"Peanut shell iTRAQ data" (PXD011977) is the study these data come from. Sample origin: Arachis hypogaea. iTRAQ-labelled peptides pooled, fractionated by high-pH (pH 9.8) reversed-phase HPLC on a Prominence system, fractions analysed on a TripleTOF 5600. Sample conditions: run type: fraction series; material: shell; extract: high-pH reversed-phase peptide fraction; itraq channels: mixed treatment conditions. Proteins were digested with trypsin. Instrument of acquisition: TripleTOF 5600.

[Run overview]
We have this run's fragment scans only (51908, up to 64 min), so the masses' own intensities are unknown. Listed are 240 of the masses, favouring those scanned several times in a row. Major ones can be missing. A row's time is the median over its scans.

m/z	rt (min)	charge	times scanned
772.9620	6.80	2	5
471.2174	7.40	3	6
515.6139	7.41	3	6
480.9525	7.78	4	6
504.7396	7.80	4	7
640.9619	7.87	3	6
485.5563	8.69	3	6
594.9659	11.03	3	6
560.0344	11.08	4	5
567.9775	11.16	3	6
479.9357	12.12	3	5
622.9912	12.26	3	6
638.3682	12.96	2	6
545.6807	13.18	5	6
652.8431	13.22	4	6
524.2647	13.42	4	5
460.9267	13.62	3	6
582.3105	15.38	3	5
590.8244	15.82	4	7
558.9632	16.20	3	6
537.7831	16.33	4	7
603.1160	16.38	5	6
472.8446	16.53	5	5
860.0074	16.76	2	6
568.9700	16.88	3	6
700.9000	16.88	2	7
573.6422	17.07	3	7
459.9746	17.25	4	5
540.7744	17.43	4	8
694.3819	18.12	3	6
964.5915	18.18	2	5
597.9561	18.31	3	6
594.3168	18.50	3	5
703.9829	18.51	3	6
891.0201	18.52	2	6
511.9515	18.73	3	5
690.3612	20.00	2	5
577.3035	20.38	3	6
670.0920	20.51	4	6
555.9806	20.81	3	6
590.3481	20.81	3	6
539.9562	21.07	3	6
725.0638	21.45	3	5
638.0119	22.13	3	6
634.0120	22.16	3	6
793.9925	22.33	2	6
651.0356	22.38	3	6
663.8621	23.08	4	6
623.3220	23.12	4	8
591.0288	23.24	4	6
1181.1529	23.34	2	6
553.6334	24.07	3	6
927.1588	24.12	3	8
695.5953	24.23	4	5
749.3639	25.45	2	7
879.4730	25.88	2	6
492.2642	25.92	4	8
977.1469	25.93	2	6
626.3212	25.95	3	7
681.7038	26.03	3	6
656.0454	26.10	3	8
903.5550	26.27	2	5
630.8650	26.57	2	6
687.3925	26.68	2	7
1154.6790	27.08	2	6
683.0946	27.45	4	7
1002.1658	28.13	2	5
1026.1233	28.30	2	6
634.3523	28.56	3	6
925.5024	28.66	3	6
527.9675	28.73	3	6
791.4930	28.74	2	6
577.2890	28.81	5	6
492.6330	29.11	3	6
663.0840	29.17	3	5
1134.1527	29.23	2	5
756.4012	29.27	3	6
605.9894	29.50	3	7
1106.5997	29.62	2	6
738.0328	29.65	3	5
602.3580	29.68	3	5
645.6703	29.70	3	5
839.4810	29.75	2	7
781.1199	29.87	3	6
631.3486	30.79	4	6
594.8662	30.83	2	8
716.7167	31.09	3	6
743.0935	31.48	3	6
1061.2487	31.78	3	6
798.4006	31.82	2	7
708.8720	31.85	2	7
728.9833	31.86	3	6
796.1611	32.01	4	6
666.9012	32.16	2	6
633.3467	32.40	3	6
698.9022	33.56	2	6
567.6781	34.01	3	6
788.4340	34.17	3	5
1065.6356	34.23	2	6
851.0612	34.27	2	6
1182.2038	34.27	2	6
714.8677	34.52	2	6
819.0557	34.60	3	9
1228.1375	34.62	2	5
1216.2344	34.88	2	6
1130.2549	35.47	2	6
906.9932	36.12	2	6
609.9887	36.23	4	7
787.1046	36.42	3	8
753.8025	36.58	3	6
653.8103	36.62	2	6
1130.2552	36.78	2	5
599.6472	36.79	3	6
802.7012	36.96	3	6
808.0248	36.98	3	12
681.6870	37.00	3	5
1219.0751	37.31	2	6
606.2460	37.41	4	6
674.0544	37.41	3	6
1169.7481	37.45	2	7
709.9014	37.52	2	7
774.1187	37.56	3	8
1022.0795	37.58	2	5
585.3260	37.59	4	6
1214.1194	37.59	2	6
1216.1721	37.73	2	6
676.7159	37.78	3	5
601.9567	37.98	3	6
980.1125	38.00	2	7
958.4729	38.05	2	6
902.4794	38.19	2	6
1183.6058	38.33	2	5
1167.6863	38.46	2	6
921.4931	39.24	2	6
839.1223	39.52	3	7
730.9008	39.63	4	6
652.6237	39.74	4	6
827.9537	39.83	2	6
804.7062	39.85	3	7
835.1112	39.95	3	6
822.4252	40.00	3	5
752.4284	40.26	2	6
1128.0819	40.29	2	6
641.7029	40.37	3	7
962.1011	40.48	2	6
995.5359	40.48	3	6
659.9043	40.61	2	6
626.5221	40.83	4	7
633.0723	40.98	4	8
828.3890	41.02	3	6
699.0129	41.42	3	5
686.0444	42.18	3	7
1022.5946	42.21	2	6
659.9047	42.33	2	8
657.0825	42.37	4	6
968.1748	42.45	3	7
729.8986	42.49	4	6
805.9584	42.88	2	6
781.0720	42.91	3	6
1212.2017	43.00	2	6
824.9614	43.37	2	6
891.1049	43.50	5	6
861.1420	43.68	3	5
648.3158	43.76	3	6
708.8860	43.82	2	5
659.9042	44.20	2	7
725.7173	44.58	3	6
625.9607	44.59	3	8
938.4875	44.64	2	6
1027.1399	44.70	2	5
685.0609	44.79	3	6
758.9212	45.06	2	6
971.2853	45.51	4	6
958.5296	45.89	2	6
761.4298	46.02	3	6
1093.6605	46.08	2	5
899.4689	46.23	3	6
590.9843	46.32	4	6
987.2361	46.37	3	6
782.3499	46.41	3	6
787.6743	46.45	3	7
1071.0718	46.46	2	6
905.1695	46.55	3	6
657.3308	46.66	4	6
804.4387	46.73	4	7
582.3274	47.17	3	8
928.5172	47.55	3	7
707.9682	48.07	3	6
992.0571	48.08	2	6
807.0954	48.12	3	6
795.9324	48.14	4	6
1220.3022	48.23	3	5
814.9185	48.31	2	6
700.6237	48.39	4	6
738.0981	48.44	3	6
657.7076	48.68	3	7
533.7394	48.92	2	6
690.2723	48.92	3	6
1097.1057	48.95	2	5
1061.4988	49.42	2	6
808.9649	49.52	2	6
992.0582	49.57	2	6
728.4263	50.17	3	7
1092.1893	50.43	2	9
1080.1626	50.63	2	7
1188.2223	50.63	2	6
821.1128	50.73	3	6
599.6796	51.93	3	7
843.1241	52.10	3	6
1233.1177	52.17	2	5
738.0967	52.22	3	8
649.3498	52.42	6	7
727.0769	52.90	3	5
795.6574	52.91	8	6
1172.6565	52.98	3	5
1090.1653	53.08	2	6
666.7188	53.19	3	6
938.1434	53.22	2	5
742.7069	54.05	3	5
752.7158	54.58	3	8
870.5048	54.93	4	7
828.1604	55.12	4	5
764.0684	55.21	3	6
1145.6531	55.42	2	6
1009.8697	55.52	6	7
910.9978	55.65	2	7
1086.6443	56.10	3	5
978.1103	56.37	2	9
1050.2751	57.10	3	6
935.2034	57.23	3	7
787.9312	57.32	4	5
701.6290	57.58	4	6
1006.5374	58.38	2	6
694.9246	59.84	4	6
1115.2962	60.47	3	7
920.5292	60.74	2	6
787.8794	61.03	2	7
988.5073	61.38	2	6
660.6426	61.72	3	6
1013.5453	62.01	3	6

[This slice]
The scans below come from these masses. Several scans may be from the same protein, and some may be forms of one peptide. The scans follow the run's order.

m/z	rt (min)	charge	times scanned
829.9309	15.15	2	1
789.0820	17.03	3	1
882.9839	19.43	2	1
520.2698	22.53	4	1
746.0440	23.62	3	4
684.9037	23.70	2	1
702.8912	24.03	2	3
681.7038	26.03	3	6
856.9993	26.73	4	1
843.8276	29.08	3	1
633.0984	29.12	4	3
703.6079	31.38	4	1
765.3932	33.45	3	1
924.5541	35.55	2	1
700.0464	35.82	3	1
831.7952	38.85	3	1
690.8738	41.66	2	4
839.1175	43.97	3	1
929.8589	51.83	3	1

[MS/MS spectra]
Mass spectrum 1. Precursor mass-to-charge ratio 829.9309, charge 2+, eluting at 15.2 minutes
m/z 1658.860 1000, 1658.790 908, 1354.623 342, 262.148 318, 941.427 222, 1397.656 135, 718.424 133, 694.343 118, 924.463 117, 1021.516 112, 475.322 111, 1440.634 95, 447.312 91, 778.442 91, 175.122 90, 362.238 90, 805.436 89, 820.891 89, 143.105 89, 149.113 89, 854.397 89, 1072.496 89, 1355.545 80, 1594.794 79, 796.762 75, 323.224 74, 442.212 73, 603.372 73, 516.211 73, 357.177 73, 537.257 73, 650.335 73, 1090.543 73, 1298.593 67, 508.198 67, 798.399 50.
Annotated peaks: 175.122 is y1; 262.148 is y2; 854.397 is y8; 941.427 is y9; 362.238 is b1; 475.322 is b2; 603.372 is b3; 805.436 is b5
First choice: (itraq8)-GIQDSFGVSSDSR [90%]
Protein: Macro domain-containing protein (Ahy_B02g061260, A0A445AKG4)

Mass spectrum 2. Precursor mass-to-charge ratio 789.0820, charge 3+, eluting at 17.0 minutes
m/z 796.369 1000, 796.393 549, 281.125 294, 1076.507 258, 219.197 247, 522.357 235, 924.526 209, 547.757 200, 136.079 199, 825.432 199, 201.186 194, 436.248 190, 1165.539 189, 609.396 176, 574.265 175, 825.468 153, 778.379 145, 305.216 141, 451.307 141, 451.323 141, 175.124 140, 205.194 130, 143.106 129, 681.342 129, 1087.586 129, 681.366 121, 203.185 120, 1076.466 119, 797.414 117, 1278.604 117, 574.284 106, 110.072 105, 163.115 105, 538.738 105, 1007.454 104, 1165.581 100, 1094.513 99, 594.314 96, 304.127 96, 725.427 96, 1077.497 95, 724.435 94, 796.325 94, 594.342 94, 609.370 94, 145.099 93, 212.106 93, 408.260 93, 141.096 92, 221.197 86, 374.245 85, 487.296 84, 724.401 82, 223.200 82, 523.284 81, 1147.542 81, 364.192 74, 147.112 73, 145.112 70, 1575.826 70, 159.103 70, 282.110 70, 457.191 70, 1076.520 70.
Annotated peaks: 451.323 is y1; 522.357 is y2; 609.396 is y3; 724.401 is y4; 825.468 is y5; 924.526 is y6; 1087.586 is y7; 436.248 is b1; 523.284 is b2; 594.314 is b3; 681.366 is b4; 796.393 is b5; 1094.513 is b8; 1165.539 is b9; 778.379 is b5-H2O; 1076.507 is b8-H2O; 1077.497 is b8-NH3; 1147.542 is b9-H2O; 408.260 is a1
First choice: (itraq8)-MSASDPNSAIYVTDSAK(itraq8) [99%]
Protein: Tryptophan--tRNA ligase, cytoplasmic (Ahy_B09g095196, A0A444XDK3)

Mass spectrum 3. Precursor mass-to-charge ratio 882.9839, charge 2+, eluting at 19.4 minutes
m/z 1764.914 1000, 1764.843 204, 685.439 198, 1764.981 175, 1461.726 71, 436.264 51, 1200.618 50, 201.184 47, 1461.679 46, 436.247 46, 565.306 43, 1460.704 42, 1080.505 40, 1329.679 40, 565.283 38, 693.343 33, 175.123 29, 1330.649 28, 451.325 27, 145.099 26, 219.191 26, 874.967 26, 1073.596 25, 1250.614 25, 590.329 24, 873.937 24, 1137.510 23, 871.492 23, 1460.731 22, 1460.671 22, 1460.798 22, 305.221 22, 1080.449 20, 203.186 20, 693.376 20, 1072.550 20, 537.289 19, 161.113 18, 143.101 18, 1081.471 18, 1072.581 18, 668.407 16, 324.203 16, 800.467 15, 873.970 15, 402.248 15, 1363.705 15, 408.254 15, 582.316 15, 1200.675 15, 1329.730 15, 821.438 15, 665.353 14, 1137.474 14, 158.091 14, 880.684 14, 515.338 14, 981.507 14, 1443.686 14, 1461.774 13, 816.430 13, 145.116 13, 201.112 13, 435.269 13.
Annotated peaks: 175.123 is y1; 402.248 is y3; 515.338 is y4; 685.439 is y6; 800.467 is y7; 871.492 is y8; 1072.581 is y11; 1200.618 is y12; 1329.679 is y13; 665.353 is y13++; 436.247 is b1; 565.306 is b2; 693.343 is b3; 1080.505 is b8; 1137.510 is b9; 1250.614 is b10; 1363.705 is b11; 158.091 is y1-NH3; 668.407 is y6-NH3; 408.254 is a1; 873.970 is parent-H2O++
First choice: (itraq8)-MEQGGSADGILQVR [99%]
Protein: Uncharacterized protein (Ahy_A08g037763, A0A445BRQ3)

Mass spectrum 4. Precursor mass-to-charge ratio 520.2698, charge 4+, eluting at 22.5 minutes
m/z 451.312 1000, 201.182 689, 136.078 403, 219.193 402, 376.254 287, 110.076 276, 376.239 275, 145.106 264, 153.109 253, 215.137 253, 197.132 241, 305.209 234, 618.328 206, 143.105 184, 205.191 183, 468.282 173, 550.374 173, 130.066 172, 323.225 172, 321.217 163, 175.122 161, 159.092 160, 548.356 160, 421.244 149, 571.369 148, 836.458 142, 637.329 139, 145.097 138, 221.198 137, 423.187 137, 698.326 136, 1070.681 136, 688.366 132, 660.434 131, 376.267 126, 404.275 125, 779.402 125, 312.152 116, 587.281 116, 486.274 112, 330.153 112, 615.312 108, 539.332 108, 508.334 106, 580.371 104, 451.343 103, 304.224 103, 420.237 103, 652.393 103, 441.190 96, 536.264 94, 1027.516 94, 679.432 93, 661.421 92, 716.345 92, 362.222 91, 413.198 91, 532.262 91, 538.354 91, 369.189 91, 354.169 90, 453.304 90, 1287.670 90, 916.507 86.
Annotated peaks: nothing assigned
First choice: none found

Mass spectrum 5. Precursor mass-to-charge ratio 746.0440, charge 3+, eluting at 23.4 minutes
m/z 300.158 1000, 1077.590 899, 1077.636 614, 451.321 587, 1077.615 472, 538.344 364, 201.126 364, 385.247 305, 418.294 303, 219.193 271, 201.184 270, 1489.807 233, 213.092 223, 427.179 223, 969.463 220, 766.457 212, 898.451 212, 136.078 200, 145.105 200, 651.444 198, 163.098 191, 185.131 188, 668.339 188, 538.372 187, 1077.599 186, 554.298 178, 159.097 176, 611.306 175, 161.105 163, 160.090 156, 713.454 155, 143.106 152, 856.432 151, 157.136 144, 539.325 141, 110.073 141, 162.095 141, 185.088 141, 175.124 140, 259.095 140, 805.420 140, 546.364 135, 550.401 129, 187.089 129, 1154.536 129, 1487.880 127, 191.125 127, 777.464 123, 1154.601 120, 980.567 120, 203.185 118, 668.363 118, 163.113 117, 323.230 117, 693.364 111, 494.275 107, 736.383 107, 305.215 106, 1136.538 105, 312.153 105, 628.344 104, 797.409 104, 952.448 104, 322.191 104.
Annotated peaks: 554.298 is y5; 668.339 is y7; 898.451 is y9; 969.463 is y10; 418.294 is b1; 546.364 is b2; 805.420 is b5; 1154.536 is b8; 952.448 is y10-NH3; 1136.538 is b8-H2O
First choice: (itraq8)-LQGSDFDSLATEGGPGPQR [90%]
Protein: RRM domain-containing protein (Ahy_A05g024753, A0A445D6I7)

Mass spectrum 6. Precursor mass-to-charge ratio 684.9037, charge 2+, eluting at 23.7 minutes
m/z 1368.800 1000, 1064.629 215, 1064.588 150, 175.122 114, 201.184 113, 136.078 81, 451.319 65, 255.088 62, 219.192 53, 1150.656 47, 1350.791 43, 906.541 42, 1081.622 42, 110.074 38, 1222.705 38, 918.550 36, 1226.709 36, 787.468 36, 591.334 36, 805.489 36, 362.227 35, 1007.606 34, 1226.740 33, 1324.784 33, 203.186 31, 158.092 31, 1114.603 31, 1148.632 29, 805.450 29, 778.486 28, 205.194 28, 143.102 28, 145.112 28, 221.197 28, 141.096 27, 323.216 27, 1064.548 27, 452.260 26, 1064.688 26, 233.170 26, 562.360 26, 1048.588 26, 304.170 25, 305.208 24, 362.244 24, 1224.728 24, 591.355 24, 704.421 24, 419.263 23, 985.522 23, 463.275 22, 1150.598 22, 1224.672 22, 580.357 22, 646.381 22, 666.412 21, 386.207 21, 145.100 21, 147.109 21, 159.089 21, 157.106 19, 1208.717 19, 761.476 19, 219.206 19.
Annotated peaks: 175.122 is y1; 778.486 is y6; 906.541 is y7; 1007.606 is y8; 463.275 is b2; 591.334 is b3; 704.421 is b4; 918.550 is b6; 1081.622 is b7; 158.092 is y1-NH3; 787.468 is b5-H2O; 1064.588 is b7-NH3; 136.078 is imm Y
First choice: (itraq8)-GTQITLYLR [99%]
Protein: Histidine kinase/HSP90-like ATPase domain-containing protein (Ahy_B05g076766, A0A444Z3X1)

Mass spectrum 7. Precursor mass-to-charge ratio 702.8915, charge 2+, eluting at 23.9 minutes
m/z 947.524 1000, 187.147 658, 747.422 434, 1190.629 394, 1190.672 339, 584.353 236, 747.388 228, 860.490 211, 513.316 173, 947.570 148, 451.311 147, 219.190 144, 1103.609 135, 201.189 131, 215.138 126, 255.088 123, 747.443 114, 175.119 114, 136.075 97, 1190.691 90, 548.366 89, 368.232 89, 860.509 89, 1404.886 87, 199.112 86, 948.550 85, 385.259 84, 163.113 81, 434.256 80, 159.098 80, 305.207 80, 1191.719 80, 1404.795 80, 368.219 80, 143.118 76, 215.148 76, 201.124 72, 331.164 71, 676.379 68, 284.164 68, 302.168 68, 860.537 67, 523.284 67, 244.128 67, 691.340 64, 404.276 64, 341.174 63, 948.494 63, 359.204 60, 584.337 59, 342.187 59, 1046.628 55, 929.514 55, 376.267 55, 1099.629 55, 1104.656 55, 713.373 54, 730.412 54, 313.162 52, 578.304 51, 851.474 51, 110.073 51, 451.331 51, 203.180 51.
Annotated peaks: 175.119 is y1; 385.259 is y3; 513.316 is y5; 584.353 is y6; 747.422 is y7; 860.490 is y8; 947.524 is y9; 1103.609 is y11; 1190.672 is y12; 215.138 is b2; 302.168 is b3; 368.232 is y3-NH3; 929.514 is y9-H2O; 284.164 is b3-H2O; 187.147 is a2; 1404.795 is parent; 201.124 is internal LS; 244.128 is internal SGV; 331.164 is internal SGVS; 136.075 is imm Y
First choice: TLSGVSLYAGAPLR [99%]
Protein: Subtilisin-like protease SBT1.6 (Ahy_B03g067950, A0A445A862)

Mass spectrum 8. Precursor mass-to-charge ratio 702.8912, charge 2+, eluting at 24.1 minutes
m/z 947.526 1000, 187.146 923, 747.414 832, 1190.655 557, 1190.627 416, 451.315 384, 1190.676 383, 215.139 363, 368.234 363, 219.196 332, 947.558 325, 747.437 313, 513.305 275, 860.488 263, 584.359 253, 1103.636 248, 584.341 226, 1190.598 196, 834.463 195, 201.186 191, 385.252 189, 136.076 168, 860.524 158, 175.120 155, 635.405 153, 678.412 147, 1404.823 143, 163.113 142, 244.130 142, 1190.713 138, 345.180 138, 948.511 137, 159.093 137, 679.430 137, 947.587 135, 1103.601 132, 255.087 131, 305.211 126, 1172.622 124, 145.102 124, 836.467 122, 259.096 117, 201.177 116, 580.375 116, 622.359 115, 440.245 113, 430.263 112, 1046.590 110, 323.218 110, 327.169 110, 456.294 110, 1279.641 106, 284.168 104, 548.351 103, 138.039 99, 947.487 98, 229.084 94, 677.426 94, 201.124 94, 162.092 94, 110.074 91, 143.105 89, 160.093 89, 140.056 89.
The same precursor as scan 7 and at about the same time. The peaks in common include scan 7's y1, y3, y5, y6, y7, y8, y9 and y12.
Annotated peaks: 175.120 is y1; 385.252 is y3; 456.294 is y4; 513.305 is y5; 584.359 is y6; 747.414 is y7; 860.488 is y8; 947.526 is y9; 1046.590 is y10; 1103.636 is y11; 1190.655 is y12; 215.139 is b2; 368.234 is y3-NH3; 1172.622 is y12-H2O; 440.245 is b5-H2O; 187.146 is a2; 201.124 is internal LS; 244.130 is internal SGV; 136.076 is imm Y
First choice: TLSGVSLYAGAPLR [99%]
Protein: Subtilisin-like protease SBT1.6 (Ahy_B03g067950, A0A445A862)

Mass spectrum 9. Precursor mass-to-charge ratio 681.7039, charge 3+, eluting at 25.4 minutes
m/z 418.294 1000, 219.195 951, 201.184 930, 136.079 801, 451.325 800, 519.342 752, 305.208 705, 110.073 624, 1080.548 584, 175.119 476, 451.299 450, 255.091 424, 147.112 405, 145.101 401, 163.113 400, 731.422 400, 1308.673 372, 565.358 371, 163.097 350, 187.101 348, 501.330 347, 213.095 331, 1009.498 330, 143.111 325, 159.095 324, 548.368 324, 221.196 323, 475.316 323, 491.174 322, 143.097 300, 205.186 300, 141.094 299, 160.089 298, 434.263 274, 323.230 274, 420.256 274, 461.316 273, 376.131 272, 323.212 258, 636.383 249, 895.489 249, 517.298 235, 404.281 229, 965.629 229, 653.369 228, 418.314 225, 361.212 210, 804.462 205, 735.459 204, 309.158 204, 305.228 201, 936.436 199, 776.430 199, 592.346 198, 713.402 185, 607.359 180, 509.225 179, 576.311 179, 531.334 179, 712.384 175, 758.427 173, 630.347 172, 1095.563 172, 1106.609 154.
Annotated peaks: 565.358 is y2; 735.459 is y4; 418.294 is b1; 519.342 is b2; 731.422 is b4; 1009.498 is b6; 1080.548 is b7; 1308.673 is b9; 501.330 is b2-H2O; 713.402 is b4-H2O; 491.174 is internal PDYD; 136.079 is imm Y; 305.208 is tag ion
First choice: (itraq8)-LTPDYDALDVANK(itraq8) [99%]
Protein: 50S ribosomal protein L23, chloroplastic (Ahy_A08g039208, A0A445BVL1)

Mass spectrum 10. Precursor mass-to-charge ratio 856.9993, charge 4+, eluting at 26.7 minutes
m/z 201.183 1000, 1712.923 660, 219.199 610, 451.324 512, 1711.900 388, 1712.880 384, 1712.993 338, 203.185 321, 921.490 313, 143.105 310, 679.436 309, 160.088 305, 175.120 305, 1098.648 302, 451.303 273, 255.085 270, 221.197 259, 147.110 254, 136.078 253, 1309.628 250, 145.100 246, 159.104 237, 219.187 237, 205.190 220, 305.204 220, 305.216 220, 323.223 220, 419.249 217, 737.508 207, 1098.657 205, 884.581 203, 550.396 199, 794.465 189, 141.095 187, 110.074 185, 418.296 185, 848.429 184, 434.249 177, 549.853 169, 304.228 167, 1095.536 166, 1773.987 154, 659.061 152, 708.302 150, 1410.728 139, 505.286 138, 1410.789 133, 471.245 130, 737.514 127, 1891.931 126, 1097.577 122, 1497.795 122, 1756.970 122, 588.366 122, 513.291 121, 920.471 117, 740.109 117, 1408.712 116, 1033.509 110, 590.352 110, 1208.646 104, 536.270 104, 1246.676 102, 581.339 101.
Annotated peaks: 451.324 is y1; 550.396 is y2; 679.436 is y3; 794.465 is y4; 1095.536 is y7; 1208.646 is y8; 737.514 is b1; 884.581 is b2; 1098.657 is b4; 549.853 is b4++; 659.061 is b9+++; 305.216 is tag ion
First choice: (itraq8)-K(itraq8)FVDISK(itraq8)EDLELGDEDEVK(itraq8) [99%]
Protein: Histidine kinase/HSP90-like ATPase domain-containing protein (Ahy_B05g076766, A0A444Z3X1)

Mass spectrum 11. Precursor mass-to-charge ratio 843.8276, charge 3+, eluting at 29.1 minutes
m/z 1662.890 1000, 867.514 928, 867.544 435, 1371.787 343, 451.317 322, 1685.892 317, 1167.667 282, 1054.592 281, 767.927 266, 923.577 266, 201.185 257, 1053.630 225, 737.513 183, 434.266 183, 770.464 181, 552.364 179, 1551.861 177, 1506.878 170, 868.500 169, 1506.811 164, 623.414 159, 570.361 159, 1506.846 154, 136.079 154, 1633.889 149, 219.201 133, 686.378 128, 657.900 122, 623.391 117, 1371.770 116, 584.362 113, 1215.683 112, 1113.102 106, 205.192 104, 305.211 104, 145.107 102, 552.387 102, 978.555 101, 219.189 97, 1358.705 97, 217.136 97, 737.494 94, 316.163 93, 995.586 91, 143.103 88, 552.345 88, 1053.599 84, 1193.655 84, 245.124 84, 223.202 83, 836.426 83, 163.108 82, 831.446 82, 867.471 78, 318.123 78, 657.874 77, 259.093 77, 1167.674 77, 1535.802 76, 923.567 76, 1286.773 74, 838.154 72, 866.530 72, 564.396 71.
Annotated peaks: 451.317 is y1; 552.364 is y2; 623.414 is y3; 770.464 is y4; 867.514 is y5; 434.266 is y5++; 995.586 is y6; 1215.683 is y8; 737.513 is b1; 923.577 is b3; 584.362 is b5++; 657.900 is b6++; 1371.787 is b7; 767.927 is b8++; 1662.890 is b9; 978.555 is y6-NH3; 838.154 is parent-NH3+++; 316.163 is internal PFA; 305.211 is tag ion
First choice: (itraq8)-K(itraq8)GEMIFGYQPFATK(itraq8) [95%]
Protein: Allene oxide synthase (Ahy_A03g016596, A0A445E3T0)

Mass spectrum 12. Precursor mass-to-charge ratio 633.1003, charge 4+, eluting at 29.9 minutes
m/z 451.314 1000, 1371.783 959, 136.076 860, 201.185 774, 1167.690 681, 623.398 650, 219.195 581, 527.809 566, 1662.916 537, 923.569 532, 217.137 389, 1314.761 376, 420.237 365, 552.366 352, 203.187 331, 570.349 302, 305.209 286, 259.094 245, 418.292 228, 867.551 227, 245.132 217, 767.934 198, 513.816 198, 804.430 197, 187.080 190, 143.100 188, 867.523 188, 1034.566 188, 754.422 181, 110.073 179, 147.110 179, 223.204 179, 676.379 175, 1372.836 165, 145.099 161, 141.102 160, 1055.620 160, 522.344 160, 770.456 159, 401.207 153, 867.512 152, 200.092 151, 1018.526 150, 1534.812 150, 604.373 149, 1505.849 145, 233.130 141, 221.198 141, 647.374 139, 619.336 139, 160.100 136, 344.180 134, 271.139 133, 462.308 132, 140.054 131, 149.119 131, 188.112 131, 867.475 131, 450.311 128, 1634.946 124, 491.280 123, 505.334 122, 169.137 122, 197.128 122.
The same neutral mass as scan 11, in a different charge state. Shared peaks include that scan's b3, b7, b8++, b9, y1, y2, y4 and y5.
Annotated peaks: 451.314 is y1; 552.366 is y2; 623.398 is y3; 770.456 is y4; 867.523 is y5; 923.569 is b3; 527.809 is b4++; 1167.690 is b5; 1314.761 is b6; 1371.783 is b7; 767.934 is b8++; 1662.916 is b9; 217.137 is internal MI-CO; 245.132 is internal MI; 136.076 is imm Y; 305.209 is tag ion
First choice: (itraq8)-K(itraq8)GEMIFGYQPFATK(itraq8) [95%]
Protein: Allene oxide synthase (Ahy_A03g016596, A0A445E3T0)

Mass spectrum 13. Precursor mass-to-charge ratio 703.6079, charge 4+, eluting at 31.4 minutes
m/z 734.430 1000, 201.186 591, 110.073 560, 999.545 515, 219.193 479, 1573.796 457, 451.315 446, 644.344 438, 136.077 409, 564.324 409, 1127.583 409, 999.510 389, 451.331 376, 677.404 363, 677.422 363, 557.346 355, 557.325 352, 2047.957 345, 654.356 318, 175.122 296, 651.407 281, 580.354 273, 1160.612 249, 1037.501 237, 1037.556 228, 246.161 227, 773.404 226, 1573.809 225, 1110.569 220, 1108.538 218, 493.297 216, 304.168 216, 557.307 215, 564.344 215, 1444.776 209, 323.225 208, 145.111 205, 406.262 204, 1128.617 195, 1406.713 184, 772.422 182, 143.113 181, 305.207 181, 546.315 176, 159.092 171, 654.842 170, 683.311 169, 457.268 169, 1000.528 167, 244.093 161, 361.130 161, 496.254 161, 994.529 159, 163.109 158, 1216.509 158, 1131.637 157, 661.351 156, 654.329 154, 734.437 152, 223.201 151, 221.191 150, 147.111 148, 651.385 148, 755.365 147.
Annotated peaks: 175.122 is y1; 557.325 is y4; 644.344 is y5; 772.422 is y6; 999.545 is y9; 1127.583 is y10; 406.262 is b1; 493.297 is b2; 564.324 is b3; 677.422 is b4; 734.437 is b5; 1110.569 is y10-NH3; 546.315 is b3-H2O; 244.093 is internal GDA; 159.092 is imm W
First choice: (itraq8)-TSALGMGDAVSSSSQQGGLQSPWVR picked at isotope +1 [90%]; or (itraq8)-SSIDREPAFHEMLDDIAEK(itraq8) [5%]
More than one peptide fits the precursor and some of the fragments.

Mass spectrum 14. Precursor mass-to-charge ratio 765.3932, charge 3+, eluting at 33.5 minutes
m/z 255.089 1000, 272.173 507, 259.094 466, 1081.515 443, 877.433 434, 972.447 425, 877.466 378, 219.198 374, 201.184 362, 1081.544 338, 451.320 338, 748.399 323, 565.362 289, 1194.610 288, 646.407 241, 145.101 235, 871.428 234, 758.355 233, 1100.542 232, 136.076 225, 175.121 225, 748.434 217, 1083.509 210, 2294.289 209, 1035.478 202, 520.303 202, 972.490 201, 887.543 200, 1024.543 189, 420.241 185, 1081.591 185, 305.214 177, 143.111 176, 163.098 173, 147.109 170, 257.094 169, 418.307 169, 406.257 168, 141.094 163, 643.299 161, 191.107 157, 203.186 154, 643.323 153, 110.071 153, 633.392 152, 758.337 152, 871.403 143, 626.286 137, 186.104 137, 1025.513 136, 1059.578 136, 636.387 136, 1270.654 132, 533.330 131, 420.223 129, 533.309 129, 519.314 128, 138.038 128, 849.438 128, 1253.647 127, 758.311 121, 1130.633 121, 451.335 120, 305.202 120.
Annotated peaks: 175.121 is y1; 272.173 is y2; 643.323 is y5; 758.337 is y6; 871.428 is y7; 972.490 is y8; 1100.542 is y9; 1270.654 is y11; 406.257 is b1; 520.303 is b3; 633.392 is b4; 748.399 is b5; 877.466 is b6; 1024.543 is b7; 1081.544 is b8; 1194.610 is b9; 626.286 is y5-NH3; 1083.509 is y9-NH3; 305.214 is tag ion
First choice: (itraq8)-TGGLDEFGLQTLDQNEPR [99%]
Protein: B box-type domain-containing protein (Ahy_A03g016353, A0A445E369)

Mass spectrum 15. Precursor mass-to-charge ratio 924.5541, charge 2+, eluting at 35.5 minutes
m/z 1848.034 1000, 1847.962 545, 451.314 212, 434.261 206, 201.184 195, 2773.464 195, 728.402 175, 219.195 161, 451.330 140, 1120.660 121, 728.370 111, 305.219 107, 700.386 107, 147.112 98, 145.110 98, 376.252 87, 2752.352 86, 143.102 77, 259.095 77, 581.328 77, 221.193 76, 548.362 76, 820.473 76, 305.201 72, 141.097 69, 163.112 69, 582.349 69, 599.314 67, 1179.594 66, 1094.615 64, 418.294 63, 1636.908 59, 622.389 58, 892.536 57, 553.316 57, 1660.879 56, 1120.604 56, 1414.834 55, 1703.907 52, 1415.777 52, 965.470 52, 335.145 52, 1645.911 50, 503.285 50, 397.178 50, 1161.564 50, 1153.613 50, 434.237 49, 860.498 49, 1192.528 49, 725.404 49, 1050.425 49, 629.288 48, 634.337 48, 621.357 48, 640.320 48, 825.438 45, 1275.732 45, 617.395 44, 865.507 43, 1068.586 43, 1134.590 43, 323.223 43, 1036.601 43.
Annotated peaks: 451.314 is y1; 582.349 is y2; 1120.660 is y8; 1414.834 is y10; 434.261 is b1; 581.328 is b2; 728.402 is b3; 825.438 is b4; 1153.613 is b8; 553.316 is a2; 700.386 is a3; 1848.034 is parent
First choice: (itraq8)-EFFPVATGLMK(itraq8) [99%]
Protein: Uncharacterized protein (Ahy_A07g035610, A0A445CE79)

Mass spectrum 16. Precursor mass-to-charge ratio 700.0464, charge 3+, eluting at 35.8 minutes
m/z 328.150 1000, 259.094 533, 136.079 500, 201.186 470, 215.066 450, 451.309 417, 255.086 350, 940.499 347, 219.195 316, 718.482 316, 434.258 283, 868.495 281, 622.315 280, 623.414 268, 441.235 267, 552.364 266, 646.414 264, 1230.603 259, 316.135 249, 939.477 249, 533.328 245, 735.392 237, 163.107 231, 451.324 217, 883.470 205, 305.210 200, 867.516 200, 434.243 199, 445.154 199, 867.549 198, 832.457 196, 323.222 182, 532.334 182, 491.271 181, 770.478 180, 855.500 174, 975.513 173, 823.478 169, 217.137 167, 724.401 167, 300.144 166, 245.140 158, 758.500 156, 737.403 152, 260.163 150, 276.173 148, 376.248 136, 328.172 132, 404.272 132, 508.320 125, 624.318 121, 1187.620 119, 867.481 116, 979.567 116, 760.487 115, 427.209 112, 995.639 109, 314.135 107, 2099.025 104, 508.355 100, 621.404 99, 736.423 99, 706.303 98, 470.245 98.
Annotated peaks: 451.324 is y1; 552.364 is y2; 623.414 is y3; 770.478 is y4; 867.516 is y5; 434.258 is y5++; 491.271 is b2; 622.315 is b3; 735.392 is b4; 939.477 is b6; 1230.603 is b8; 136.079 is imm Y; 305.210 is tag ion
First choice: (itraq8)-GEMIFGYQPFATK(itraq8) picked at isotope +1 [65%]; or (itraq8)-GEMLFGYQPFATK(itraq8) picked at isotope +1 [30%]
Leucine and isoleucine cannot be told apart here.
Protein: Allene oxide synthase (Ahy_A03g016596, A0A445E3T0)

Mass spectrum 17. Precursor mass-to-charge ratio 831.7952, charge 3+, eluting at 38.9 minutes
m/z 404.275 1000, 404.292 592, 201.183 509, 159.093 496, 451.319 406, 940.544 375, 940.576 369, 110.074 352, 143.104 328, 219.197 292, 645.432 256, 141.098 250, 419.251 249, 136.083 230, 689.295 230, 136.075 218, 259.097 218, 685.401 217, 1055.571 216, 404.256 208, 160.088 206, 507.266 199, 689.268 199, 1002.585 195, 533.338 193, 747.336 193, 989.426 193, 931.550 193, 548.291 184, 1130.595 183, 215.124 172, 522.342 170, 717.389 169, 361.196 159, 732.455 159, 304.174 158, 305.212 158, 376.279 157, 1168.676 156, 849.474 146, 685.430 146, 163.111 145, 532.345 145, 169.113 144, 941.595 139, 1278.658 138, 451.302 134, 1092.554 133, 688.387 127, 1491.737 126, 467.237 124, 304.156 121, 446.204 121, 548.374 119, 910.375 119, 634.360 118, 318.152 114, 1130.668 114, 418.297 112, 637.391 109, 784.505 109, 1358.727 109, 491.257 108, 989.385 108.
Annotated peaks: 451.319 is y1; 522.342 is y2; 685.430 is y3; 931.550 is y5; 1002.585 is y6; 404.275 is b1; 849.474 is b5; 1092.554 is b7; 1278.658 is b8; 1491.737 is b10; 376.279 is a1; 446.204 is internal PGYQ; 136.075 is imm Y; 159.093 is imm W; 305.212 is tag ion
First choice: (itraq8)-VPGYQQDWNVAFVYAK(itraq8) [99%]
Protein: Beta-glucosidase (Ahy_B05g075276, A0A444Z0X0)

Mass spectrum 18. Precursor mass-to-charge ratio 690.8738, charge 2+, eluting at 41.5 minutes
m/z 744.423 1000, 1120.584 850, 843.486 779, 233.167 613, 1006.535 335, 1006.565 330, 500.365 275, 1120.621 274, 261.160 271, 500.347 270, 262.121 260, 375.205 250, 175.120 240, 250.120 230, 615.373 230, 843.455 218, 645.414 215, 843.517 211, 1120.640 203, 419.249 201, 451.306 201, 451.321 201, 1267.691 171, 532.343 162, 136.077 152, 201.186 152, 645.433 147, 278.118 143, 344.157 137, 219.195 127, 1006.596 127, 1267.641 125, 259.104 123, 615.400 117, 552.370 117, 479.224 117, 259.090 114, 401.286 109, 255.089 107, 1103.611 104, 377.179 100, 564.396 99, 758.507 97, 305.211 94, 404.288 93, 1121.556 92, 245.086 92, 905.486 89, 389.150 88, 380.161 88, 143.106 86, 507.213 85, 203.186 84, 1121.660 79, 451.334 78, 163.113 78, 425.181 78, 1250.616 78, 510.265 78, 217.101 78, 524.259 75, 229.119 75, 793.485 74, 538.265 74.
Annotated peaks: 175.120 is y1; 401.286 is y3; 500.347 is y4; 615.373 is y5; 744.423 is y6; 843.486 is y7; 1006.565 is y8; 1120.584 is y9; 1267.691 is y10; 261.160 is b2; 375.205 is b3; 538.265 is b4; 233.167 is a2; 229.119 is internal VE; 377.179 is internal NYV; 425.181 is internal FNY; 136.077 is imm Y
First choice: IFNYVEDVLIR [99%]
Protein: Allene oxide synthase (Ahy_A03g016596, A0A445E3T0)

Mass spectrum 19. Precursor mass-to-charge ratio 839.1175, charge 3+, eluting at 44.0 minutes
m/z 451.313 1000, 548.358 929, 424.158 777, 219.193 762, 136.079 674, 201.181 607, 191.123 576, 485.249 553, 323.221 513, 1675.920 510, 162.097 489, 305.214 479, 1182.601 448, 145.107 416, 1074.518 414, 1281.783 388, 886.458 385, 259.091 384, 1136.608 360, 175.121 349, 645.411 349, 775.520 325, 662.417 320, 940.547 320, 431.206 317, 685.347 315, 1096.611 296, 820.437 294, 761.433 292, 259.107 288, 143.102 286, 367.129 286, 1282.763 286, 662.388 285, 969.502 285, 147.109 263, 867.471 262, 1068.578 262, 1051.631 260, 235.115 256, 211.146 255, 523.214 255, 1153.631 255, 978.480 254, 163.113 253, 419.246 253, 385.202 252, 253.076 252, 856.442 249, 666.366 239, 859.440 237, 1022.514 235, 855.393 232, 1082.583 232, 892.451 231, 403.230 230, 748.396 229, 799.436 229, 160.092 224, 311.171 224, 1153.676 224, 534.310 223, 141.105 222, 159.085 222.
Annotated peaks: nothing assigned
First choice: unassigned

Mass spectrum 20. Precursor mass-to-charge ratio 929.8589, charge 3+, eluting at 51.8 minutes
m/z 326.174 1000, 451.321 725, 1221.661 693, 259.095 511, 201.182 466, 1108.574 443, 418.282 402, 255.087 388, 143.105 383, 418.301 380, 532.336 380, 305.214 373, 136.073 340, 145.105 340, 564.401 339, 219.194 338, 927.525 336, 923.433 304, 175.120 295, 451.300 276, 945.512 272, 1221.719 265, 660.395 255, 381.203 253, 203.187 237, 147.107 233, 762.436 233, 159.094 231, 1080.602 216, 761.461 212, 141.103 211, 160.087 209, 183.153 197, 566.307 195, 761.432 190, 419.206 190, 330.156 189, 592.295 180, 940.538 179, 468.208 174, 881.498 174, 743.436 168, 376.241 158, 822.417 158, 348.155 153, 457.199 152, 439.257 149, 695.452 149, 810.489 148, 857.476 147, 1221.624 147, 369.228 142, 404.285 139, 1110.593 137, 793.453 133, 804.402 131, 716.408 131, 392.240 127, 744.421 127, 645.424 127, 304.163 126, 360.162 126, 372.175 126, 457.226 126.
Annotated peaks: 451.321 is y1; 564.401 is y2; 695.452 is y3; 881.498 is y5; 1110.593 is y8; 418.301 is b1; 532.336 is b2; 660.395 is b4; 761.432 is b5; 945.512 is b7; 1108.574 is b8; 1221.661 is b9; 793.453 is y4-NH3; 743.436 is b5-H2O; 744.421 is b5-NH3; 927.525 is b7-H2O; 348.155 is internal PSY; 136.073 is imm Y
First choice: (itraq8)-LNAGTPSYLPLDMASAADMLK(itraq8) [99%]
Protein: Scarecrow-like protein (Ahy_A08g039166, A0A445BVH6)

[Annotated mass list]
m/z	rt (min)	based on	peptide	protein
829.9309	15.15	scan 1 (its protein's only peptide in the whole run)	(itraq8)-GIQDSFGVSSDSR	Macro domain-containing protein (A0A445AKG4) (rests on one peptide)
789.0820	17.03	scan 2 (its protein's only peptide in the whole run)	(itraq8)-MSASDPNSAIYVTDSAK(itraq8)	Tryptophan--tRNA ligase, cytoplasmic (A0A444XDK3) (rests on one peptide)
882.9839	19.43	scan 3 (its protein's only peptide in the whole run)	(itraq8)-MEQGGSADGILQVR	Uncharacterized protein (A0A445BRQ3) (rests on one peptide)
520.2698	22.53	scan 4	unlabelled	-
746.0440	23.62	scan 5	(itraq8)-LQGSDFDSLATEGGPGPQR	RRM domain-containing protein (A0A445D6I7)
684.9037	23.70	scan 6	(itraq8)-GTQITLYLR	Histidine kinase/HSP90-like ATPase domain-containing protein (A0A444Z3X1)
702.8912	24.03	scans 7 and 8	TLSGVSLYAGAPLR	Subtilisin-like protease SBT1.6 (A0A445A862)
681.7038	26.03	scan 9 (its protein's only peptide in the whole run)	(itraq8)-LTPDYDALDVANK(itraq8)	50S ribosomal protein L23, chloroplastic (A0A445BVL1) (rests on one peptide)
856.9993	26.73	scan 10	(itraq8)-K(itraq8)FVDISK(itraq8)EDLELGDEDEVK(itraq8)	Histidine kinase/HSP90-like ATPase domain-containing protein (A0A444Z3X1)
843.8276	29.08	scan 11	(itraq8)-K(itraq8)GEMIFGYQPFATK(itraq8)	Allene oxide synthase (A0A445E3T0)
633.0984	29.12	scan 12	(itraq8)-K(itraq8)GEMIFGYQPFATK(itraq8)	Allene oxide synthase (A0A445E3T0)
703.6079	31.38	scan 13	(itraq8)-TSALGMGDAVSSSSQQGGLQSPWVR picked at isotope +1	-
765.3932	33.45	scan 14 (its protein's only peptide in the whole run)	(itraq8)-TGGLDEFGLQTLDQNEPR	B box-type domain-containing protein (A0A445E369) (rests on one peptide)
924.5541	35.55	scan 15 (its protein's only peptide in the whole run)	(itraq8)-EFFPVATGLMK(itraq8)	Uncharacterized protein (A0A445CE79) (rests on one peptide)
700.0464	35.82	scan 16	(itraq8)-GEMIFGYQPFATK(itraq8) picked at isotope +1 (I or L uncertain)	Allene oxide synthase (A0A445E3T0)
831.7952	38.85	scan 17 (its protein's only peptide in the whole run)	(itraq8)-VPGYQQDWNVAFVYAK(itraq8)	Beta-glucosidase (A0A444Z0X0) (rests on one peptide)
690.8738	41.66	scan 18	IFNYVEDVLIR	Allene oxide synthase (A0A445E3T0)
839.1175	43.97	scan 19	unlabelled	-
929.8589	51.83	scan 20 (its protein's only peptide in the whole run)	(itraq8)-LNAGTPSYLPLDMASAADMLK(itraq8)	Scarecrow-like protein (A0A445BVH6) (rests on one peptide)

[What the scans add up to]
- Scans 6 and 10: 2 peptides of Histidine kinase/HSP90-like ATPase domain-containing protein (Ahy_B05g076766, A0A444Z3X1). These scans cover residues 259-267 and 596-614 of its 800 residues.
- Scans 11, 12, 16 and 18: 3 peptides of Allene oxide synthase (Ahy_A03g016596, A0A445E3T0). These scans cover residues 224-234 and 377-390 of its 483 residues.